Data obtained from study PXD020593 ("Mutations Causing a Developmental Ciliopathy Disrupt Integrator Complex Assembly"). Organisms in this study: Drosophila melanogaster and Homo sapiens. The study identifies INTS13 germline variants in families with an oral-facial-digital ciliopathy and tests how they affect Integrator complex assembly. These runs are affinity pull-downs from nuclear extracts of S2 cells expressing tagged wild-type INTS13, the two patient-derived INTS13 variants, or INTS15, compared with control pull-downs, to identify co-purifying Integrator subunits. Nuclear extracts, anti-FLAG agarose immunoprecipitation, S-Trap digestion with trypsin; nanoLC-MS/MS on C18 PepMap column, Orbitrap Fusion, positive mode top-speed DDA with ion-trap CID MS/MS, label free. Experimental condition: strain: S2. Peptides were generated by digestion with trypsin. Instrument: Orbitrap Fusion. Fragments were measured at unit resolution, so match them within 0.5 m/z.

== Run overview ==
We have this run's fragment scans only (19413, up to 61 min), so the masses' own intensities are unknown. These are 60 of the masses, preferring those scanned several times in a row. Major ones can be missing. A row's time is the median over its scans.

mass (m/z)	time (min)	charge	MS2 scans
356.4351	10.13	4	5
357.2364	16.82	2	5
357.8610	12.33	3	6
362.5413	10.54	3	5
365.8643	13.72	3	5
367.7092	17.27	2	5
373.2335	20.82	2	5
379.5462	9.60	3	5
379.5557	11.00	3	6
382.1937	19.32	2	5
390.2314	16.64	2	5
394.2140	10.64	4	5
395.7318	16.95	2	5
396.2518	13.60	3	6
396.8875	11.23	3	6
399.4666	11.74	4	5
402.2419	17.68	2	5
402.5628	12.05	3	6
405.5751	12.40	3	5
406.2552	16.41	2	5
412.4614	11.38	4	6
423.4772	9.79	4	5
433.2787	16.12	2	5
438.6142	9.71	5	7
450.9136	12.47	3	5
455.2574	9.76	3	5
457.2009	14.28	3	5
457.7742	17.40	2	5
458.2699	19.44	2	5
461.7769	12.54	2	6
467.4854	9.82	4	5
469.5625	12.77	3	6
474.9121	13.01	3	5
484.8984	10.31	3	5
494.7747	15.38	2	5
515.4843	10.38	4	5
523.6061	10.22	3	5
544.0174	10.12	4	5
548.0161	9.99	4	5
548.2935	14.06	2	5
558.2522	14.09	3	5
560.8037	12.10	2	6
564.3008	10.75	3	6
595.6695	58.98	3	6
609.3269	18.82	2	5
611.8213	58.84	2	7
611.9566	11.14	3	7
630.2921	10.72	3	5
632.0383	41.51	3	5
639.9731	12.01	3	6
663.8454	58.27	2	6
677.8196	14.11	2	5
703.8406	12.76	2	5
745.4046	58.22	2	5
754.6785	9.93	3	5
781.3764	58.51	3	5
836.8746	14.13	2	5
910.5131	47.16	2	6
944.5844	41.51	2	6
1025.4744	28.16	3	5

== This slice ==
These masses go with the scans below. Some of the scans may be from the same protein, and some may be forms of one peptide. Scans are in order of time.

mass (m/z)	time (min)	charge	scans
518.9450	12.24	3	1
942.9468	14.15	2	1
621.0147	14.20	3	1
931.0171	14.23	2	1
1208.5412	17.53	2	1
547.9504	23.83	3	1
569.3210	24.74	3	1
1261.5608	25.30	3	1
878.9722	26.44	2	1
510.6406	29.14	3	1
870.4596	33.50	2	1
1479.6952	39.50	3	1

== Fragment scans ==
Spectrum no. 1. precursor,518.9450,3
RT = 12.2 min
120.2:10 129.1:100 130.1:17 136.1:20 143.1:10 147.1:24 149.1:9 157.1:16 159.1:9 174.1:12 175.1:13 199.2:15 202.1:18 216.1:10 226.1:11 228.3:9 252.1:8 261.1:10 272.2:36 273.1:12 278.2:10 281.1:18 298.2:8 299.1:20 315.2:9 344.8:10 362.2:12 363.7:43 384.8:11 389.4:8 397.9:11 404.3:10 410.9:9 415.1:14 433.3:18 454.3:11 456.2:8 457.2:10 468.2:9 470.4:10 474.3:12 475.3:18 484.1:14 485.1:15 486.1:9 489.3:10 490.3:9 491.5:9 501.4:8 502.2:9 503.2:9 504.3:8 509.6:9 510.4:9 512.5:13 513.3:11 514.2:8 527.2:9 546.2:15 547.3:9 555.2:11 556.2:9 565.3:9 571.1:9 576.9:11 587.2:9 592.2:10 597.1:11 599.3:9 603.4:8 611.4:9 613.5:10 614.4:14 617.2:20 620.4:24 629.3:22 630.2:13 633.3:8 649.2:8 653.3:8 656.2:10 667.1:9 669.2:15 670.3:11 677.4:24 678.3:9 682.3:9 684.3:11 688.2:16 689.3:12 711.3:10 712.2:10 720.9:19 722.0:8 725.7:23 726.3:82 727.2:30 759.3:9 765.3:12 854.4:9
Top candidate: NSNSNALKPPVATGGK
How sure: 99%
Source protein: Kinesin-like protein Klp61F (Klp61F, P46863)
Labelled peaks: 129.1: y1-H2O | 147.1: y1 | 174.1: a2 | 202.1: b2 | 261.1: y3 | 299.1: b3-NH3 | 362.2: y4 | 363.7: y8++ | 433.3: y5 | 576.9: y12++ | 620.4: y13++ | 629.3: y7 | 677.4: y14++ | 684.3: b7-NH3 | 720.9: y15++ | 726.3: y8 | 727.2: y8 M+1

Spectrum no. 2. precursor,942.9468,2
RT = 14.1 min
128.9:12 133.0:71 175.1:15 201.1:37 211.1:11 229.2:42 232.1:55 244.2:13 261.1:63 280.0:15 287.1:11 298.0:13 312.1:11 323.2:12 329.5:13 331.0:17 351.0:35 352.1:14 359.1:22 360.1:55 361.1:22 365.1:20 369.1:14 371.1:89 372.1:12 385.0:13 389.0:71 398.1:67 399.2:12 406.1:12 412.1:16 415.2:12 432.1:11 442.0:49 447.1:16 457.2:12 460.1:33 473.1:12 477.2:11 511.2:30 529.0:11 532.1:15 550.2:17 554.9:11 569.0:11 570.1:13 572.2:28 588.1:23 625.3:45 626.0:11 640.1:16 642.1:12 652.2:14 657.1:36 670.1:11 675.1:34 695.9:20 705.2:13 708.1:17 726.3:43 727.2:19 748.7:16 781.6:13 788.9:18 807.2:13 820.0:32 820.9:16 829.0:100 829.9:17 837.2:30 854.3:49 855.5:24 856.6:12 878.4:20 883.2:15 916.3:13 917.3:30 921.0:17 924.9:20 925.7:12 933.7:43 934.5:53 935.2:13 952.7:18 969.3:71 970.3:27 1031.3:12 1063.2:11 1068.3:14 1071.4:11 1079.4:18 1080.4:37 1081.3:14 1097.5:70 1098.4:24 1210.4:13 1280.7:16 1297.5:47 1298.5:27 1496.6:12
Top candidate: EVC[+57.0215]AQSLQDQTNLHNK
How sure: 99%
Source protein: a variant or close relative of Kinesin-like protein Klp61F (Klp61F, P46863)
Labelled peaks: 128.9: y1-H2O | 201.1: a2 | 211.1: b2-H2O | 229.2: b2 | 261.1: y2 | 371.1: b3-H2O | 372.1: b3-H2O M+1 | 389.0: b3 | 398.1: y3 | 399.2: y3 M+1 | 432.1: a4 | 442.0: b4-H2O | 460.1: b4 | 511.2: y4 | 570.1: b5-H2O | 588.1: b5 | 625.3: y5 | 657.1: b6-H2O | 675.1: b6 | 726.3: y6 | 727.2: y6 M+1 | 829.0: y14++ | 854.3: y7 | 855.5: y7 M+1 | 878.4: y15++ | 916.3: b8 | 933.7: parent-H2O++ | 969.3: y8 | 970.3: y8 M+1 | 1031.3: b9 | 1079.4: y9-H2O | 1097.5: y9 | 1098.4: y9 M+1 | 1210.4: y10 | 1297.5: y11 | 1298.5: y11 M+1 | 1496.6: y13

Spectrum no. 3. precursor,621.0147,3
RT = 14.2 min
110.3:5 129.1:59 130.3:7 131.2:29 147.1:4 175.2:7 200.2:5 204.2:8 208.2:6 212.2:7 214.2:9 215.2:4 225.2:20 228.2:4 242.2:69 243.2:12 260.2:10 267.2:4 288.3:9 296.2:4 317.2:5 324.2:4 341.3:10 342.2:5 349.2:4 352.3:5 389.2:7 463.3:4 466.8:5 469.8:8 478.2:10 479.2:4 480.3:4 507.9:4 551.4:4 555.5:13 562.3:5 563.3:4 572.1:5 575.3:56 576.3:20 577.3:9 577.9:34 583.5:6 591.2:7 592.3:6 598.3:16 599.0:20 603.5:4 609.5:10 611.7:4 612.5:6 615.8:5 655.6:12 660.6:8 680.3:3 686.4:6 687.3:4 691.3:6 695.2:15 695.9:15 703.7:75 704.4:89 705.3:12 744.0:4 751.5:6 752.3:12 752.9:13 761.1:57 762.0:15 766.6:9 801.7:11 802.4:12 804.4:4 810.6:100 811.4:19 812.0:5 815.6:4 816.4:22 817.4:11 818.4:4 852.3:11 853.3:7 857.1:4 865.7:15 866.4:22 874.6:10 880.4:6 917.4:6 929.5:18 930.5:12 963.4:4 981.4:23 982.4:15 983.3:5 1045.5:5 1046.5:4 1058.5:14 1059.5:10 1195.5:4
Top candidate: IQVNPNHEIIKPTTTR
How sure: 99%
Source protein: DnaJ protein homolog 1 (DnaJ-1, Q24133)
Labelled peaks: 175.2: y1 | 214.2: a2 | 225.2: b2-NH3 | 242.2: b2 | 288.3: y5++ | 324.2: b3-NH3 | 341.3: b3 | 466.8: b8++ | 478.2: y4 | 479.2: y4 M+1 | 575.3: y5 | 576.3: y5 M+1 | 598.3: y10++ | 655.6: y11++ | 704.4: y12++ | 761.1: y13++ | 810.6: y14++ | 816.4: y7 | 817.4: y7 M+1 | 874.6: y15++ | 929.5: y8 | 930.5: y8 M+1 | 1045.5: b9 | 1046.5: b9 M+1 | 1058.5: y9 | 1059.5: y9 M+1 | 1195.5: y10

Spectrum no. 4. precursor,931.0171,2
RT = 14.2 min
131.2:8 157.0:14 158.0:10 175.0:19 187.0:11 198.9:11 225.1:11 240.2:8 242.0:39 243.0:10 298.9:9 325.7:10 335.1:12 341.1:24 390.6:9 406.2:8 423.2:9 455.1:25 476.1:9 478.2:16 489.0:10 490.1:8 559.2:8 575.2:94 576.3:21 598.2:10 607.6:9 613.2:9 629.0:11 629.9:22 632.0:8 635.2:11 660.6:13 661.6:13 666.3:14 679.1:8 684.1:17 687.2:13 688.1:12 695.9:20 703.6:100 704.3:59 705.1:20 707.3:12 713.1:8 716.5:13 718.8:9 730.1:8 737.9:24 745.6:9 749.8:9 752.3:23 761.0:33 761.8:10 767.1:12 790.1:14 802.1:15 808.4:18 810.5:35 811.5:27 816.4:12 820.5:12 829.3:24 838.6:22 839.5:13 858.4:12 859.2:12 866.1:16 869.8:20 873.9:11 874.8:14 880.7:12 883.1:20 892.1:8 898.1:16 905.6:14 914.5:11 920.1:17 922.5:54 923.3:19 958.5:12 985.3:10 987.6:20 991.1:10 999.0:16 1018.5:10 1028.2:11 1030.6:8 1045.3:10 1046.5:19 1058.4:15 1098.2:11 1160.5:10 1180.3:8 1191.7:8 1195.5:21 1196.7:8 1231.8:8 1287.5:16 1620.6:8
Same neutral mass as scan 3, in a different charge state and at about the same time. Shared peaks include that scan's y4, y5, y7, y9, y10, y10++, y13++ and y14++.
Top candidate: IQVNPNHEIIKPTTTR
How sure: 99%
Source protein: DnaJ protein homolog 1 (DnaJ-1, Q24133)
Labelled peaks: 157.0: y1-H2O | 175.0: y1 | 225.1: b2-NH3 | 242.0: b2 | 341.1: b3 | 455.1: b4 | 478.2: y4 | 575.2: y5 | 576.3: y5 M+1 | 598.2: y10++ | 666.3: b6 | 703.6: y12++ | 761.0: y13++ | 810.5: y14++ | 816.4: y7 | 1045.3: b9 | 1058.4: y9 | 1195.5: y10 | 1196.7: y10 M+1

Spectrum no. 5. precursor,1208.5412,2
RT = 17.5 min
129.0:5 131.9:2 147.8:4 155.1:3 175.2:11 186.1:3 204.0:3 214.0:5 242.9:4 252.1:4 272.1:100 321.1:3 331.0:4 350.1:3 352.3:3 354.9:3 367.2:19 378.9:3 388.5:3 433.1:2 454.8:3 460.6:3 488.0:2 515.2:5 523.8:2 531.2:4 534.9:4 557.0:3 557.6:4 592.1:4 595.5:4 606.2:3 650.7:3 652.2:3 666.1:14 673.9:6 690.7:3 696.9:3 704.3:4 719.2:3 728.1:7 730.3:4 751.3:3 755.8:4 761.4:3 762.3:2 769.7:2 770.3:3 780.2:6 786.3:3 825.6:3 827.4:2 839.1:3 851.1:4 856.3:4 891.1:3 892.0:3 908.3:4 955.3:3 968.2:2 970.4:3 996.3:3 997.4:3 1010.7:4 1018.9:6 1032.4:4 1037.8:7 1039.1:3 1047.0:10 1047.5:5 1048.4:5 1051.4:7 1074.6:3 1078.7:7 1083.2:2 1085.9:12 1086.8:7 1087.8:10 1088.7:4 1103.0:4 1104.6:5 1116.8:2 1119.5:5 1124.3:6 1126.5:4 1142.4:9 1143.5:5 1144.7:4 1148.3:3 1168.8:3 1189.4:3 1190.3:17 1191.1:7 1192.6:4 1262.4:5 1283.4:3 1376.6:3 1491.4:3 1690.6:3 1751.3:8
Top candidate: GGQPGPDGGGQPGAYTYQFHGDPR
How sure: 90%
Source protein: DnaJ protein homolog 1 (DnaJ-1, Q24133)
Labelled peaks: 175.2: y1 | 242.9: b3 | 272.1: y2 | 592.1: b7-NH3 | 666.1: b8 | 728.1: y6 | 780.2: b10 | 856.3: y7 | 891.1: b11-NH3 | 908.3: b11 | 1087.8: y21++ | 1142.4: y22-H2O++ | 1283.4: y10

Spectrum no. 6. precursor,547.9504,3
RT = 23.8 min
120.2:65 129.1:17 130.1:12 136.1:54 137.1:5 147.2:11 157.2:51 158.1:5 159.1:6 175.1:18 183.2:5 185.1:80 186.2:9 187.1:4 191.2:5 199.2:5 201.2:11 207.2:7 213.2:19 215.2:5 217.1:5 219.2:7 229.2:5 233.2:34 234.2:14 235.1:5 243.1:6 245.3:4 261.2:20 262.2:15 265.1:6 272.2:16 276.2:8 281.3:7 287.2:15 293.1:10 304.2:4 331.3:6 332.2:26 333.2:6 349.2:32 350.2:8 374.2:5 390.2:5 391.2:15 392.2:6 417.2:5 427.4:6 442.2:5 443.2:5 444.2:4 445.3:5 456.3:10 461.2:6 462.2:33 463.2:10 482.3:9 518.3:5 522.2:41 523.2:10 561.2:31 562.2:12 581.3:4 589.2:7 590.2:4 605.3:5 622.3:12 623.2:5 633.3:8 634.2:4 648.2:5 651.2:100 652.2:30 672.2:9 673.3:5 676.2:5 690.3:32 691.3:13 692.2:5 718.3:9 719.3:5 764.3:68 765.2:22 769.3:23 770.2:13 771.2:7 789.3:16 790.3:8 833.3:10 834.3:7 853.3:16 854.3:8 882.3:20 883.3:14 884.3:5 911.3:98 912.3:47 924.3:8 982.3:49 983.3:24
Top candidate: FKEIAEAYEVLSDK
How sure: 99%
Source protein: DnaJ protein homolog 1 (DnaJ-1, Q24133)
Labelled peaks: 120.2: immonium F | 129.1: y1-H2O | 136.1: immonium Y | 147.2: y1 | 175.1: y3++ | 276.2: b2 | 332.2: y3-NH3 | 349.2: y3 | 350.2: y3 M+1 | 427.4: y7++ | 462.2: y4 | 463.2: y4 M+1 | 518.3: b4 | 561.2: y5 | 562.2: y5 M+1 | 589.2: b5 | 672.2: y6-H2O | 690.3: y6 | 691.3: y6 M+1 | 718.3: b6 | 719.3: b6 M+1 | 789.3: b7 | 790.3: b7 M+1 | 853.3: y7 | 854.3: y7 M+1 | 924.3: y8

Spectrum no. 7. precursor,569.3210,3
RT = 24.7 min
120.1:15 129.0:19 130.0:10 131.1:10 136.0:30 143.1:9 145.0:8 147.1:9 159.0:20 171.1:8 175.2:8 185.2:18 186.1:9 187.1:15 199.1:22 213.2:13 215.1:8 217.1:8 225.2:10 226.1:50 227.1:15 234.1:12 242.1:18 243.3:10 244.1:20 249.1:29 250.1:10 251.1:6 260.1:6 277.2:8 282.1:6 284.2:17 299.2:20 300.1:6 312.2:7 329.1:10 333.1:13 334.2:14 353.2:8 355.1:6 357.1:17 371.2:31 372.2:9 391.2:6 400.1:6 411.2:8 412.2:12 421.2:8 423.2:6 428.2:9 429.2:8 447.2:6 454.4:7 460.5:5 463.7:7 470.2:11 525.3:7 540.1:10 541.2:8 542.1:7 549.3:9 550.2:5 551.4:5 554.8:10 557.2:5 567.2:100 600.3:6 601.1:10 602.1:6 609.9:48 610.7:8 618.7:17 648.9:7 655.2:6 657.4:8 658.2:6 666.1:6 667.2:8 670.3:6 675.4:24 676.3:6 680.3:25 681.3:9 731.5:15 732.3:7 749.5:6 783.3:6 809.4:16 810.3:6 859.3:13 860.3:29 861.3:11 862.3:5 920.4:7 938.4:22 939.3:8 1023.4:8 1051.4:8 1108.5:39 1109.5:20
Top candidate: GSVIIQGLEEIPVHSK
How sure: 99%
Source protein: Kinesin-like protein Klp61F (Klp61F, P46863)
Labelled peaks: 129.0: y1-H2O | 145.0: b2 | 147.1: y1 | 217.1: y2-NH3 | 226.1: b3-H2O | 234.1: y2 | 244.1: b3 | 284.2: y5++ | 329.1: a4 | 353.2: y3-H2O | 357.1: b4 | 371.2: y3 | 372.2: y3 M+1 | 549.3: y5-H2O | 554.8: y10++ | 567.2: y5 | 609.9: b12-H2O++ or y11-H2O++ | 618.7: y11++ or b12++ | 655.2: b7 | 675.4: y12++ | 680.3: y6 | 681.3: y6 M+1 | 809.4: y7 | 810.3: y7 M+1 | 920.4: y8-H2O | 938.4: y8 | 939.3: y8 M+1 | 1051.4: y9 | 1108.5: y10 | 1109.5: y10 M+1

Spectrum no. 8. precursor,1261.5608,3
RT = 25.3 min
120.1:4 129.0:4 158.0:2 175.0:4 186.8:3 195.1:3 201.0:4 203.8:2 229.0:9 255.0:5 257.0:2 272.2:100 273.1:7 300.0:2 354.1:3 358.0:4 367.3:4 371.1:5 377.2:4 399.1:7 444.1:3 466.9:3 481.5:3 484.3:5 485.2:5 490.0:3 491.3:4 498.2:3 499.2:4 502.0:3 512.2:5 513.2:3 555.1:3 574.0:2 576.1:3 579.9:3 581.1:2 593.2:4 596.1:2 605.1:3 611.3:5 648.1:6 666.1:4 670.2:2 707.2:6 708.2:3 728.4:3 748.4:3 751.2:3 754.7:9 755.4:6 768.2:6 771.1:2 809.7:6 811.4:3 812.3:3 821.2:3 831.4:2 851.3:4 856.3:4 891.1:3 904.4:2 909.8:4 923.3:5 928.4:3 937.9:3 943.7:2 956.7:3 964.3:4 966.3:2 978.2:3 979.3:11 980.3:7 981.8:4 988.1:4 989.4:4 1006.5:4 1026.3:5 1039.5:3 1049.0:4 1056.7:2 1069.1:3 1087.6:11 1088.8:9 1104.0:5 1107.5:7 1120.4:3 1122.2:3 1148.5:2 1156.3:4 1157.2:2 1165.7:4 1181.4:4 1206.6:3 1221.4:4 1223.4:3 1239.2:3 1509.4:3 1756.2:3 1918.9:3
Relative to scan 5, this peptide measures about 1366.59 Da heavier. Recurring here: scan 5's y1, y2, y6, y7 and y21++.
Top candidate: DIFDNYGEDGLKGGQPGPDGGGQPGAYTYQFHGDPR
How sure: 90%
Source protein: DnaJ protein homolog 1 (DnaJ-1, Q24133)
Labelled peaks: 120.1: immonium F | 158.0: y1-NH3 | 175.0: y1 | 201.0: a2 | 229.0: b2 | 255.0: y2-NH3 | 272.2: y2 | 444.1: y4 | 491.3: b4 | 605.1: b5 | 728.4: y6 | 751.2: b6-NH3 | 754.7: y13++ | 768.2: b6 | 856.3: y7 | 979.3: b19-H2O++ | 1087.6: y21++ | 1120.4: y9 | 1221.4: b11-H2O | 1756.2: b34++

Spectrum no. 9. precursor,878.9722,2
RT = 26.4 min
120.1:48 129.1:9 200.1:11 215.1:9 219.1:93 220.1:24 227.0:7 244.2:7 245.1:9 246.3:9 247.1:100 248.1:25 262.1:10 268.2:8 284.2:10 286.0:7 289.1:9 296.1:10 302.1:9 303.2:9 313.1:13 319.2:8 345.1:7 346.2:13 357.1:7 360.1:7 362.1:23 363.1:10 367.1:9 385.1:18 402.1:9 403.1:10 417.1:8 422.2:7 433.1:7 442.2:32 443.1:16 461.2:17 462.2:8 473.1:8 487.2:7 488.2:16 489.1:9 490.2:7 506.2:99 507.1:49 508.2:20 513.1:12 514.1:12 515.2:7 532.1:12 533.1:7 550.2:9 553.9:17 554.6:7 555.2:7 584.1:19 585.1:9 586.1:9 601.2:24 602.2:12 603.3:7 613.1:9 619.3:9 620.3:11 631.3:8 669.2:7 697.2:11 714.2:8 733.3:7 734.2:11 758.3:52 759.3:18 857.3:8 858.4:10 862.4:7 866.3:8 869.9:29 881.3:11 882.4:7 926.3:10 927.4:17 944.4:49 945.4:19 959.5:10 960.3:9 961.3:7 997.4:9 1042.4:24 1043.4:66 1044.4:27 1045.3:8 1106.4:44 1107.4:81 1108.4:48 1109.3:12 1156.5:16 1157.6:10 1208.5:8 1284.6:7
Top candidate: QALC[+57.0215]GALVSVPTLQGSR
How sure: 99%
Source protein: DnaJ protein homolog 1 (DnaJ-1, Q24133)
Labelled peaks: 200.1: b2 | 244.2: y2-H2O | 245.1: y2-NH3 | 262.1: y2 | 296.1: b3-NH3 | 302.1: y3-NH3 | 313.1: b3 | 319.2: y3 | 473.1: b4 | 513.1: b5-NH3 | 584.1: b6-NH3 | 585.1: b6-NH3 M+1 | 601.2: b6 | 602.2: b6 M+1 | 697.2: b7-NH3 | 714.2: b7 | 758.3: y7 | 759.3: y7 M+1 | 857.3: y8 | 869.9: parent-H2O++ | 927.4: y9-NH3 | 944.4: y9 | 945.4: y9 M+1 | 1043.4: y10 | 1044.4: y10 M+1 | 1156.5: y11 | 1157.6: y11 M+1 | 1284.6: y13

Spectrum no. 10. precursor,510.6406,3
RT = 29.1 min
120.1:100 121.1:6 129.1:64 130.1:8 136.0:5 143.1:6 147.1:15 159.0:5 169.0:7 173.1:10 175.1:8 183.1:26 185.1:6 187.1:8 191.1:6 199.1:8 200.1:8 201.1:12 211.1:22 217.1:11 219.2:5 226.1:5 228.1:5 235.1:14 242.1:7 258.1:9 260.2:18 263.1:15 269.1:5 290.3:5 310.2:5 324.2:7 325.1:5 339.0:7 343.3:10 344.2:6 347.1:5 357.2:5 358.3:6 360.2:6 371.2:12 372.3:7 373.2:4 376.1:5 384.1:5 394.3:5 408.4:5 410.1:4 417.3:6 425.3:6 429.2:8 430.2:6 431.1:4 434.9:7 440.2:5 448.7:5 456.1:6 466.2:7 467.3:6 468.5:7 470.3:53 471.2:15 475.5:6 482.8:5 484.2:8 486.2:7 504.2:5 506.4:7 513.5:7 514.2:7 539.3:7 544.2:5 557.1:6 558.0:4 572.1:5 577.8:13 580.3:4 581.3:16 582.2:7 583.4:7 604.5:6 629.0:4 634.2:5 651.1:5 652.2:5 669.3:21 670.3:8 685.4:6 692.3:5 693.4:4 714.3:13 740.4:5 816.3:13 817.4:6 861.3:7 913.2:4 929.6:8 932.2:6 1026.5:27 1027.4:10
Top candidate: FDIKPLFAQPIIK
How sure: 99%
Source protein: Alpha-tubulin N-acetyltransferase 1 (Atat, Q9VSY4)
Labelled peaks: 120.1: immonium F | 129.1: y1-H2O | 147.1: y1 | 235.1: a2 | 242.1: y2-H2O | 260.2: y2 | 263.1: b2 | 376.1: b3 | 470.3: y4 | 471.2: y4 M+1 | 486.2: b4-H2O | 504.2: b4 | 577.8: y10++ | 581.3: y5-NH3 | 582.2: y5-NH3 M+1 | 669.3: y6 | 670.3: y6 M+1 | 714.3: b6 | 929.6: y8 | 1026.5: y9 | 1027.4: y9 M+1

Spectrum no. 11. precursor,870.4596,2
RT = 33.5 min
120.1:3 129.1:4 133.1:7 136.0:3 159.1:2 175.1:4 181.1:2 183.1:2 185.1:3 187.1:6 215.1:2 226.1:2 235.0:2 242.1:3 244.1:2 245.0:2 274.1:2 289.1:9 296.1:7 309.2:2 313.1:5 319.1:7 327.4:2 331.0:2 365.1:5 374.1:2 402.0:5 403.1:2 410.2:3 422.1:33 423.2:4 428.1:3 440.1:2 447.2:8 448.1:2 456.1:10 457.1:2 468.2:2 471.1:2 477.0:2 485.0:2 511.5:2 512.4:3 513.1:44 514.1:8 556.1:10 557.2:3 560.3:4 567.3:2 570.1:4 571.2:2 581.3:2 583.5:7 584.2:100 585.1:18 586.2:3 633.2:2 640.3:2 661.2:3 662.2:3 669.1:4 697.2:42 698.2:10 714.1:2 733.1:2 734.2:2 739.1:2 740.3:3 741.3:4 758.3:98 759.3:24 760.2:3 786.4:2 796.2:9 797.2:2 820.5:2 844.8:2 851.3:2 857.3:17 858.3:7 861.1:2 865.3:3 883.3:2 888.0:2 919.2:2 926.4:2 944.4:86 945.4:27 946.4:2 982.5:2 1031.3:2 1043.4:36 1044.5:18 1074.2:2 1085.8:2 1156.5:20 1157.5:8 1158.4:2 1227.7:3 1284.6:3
Compared with scan 9, the neutral mass is about 17.03 Da lighter. Recurring here: scan 9's y3, y7, y8, y9, y10, y11 and y13. Moved by the same mass: that scan's b2 to 183.1, b3 to 296.1, b4 to 456.1, b6 to 584.2, b7 to 697.2.
Top candidate: [-17.0265]-QALC[+57.0215]GALVSVPTLQGSR
How sure: 99%
Source protein: DnaJ protein homolog 1 (DnaJ-1, Q24133)
Labelled peaks: 175.1: y1 | 183.1: b2 | 244.1: y2-H2O | 296.1: b3 | 319.1: y3 | 428.1: a4 | 447.2: y4 | 448.1: y4 M+1 | 456.1: b4 | 457.1: b4 M+1 | 485.0: a5 | 513.1: b5 | 514.1: b5 M+1 | 556.1: a6 | 560.3: y5 | 584.2: b6 | 585.1: b6 M+1 | 661.2: y6 | 697.2: b7 | 698.2: b7 M+1 | 740.3: y7-H2O | 741.3: y7-NH3 | 758.3: y7 | 759.3: y7 M+1 | 796.2: b8 | 797.2: b8 M+1 | 857.3: y8 | 858.3: y8 M+1 | 865.3: b9-H2O | 883.3: b9 | 926.4: y9-H2O | 944.4: y9 | 945.4: y9 M+1 | 982.5: b10 | 1043.4: y10 | 1044.5: y10 M+1 | 1156.5: y11 | 1157.5: y11 M+1 | 1227.7: y12 | 1284.6: y13

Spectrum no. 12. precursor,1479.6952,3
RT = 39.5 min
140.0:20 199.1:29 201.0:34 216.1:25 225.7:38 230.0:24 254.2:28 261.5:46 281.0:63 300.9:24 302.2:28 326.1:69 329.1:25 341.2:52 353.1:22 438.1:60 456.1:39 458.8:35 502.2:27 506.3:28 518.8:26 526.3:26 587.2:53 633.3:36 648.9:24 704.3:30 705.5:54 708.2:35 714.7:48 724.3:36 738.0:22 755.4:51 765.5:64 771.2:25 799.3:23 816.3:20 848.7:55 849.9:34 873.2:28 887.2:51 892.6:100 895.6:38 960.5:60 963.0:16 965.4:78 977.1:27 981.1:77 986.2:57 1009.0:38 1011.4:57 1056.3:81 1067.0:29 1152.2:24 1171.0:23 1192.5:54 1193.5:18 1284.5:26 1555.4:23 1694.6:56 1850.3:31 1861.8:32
Top candidate: no confident match

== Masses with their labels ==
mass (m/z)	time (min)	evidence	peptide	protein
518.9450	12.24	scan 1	NSNSNALKPPVATGGK	Klp61F
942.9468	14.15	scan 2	EVC[+57.0215]AQSLQDQTNLHNK	a variant or close relative of Klp61F
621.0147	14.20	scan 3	IQVNPNHEIIKPTTTR	DnaJ-1
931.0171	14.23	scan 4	IQVNPNHEIIKPTTTR	DnaJ-1
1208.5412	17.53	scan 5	GGQPGPDGGGQPGAYTYQFHGDPR	DnaJ-1
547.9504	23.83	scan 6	FKEIAEAYEVLSDK	DnaJ-1
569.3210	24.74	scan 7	GSVIIQGLEEIPVHSK	Klp61F
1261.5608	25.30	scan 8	DIFDNYGEDGLKGGQPGPDGGGQPGAYTYQFHGDPR	DnaJ-1
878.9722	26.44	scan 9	QALC[+57.0215]GALVSVPTLQGSR	DnaJ-1
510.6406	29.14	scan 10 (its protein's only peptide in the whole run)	FDIKPLFAQPIIK	Atat (rests on one peptide)
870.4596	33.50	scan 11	[-17.0265]-QALC[+57.0215]GALVSVPTLQGSR	DnaJ-1
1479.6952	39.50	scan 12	unassigned	-

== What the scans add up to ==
- Scans 1, 2 and 7: 3 peptides of Kinesin-like protein Klp61F (Klp61F, P46863) or of its close relatives.
- Scans 3, 4, 5, 6, 8, 9 and 11: 5 peptides of DnaJ protein homolog 1 (DnaJ-1, Q24133). These scans cover residues 45-58, 62-97 and 257-289 of its 334 residues.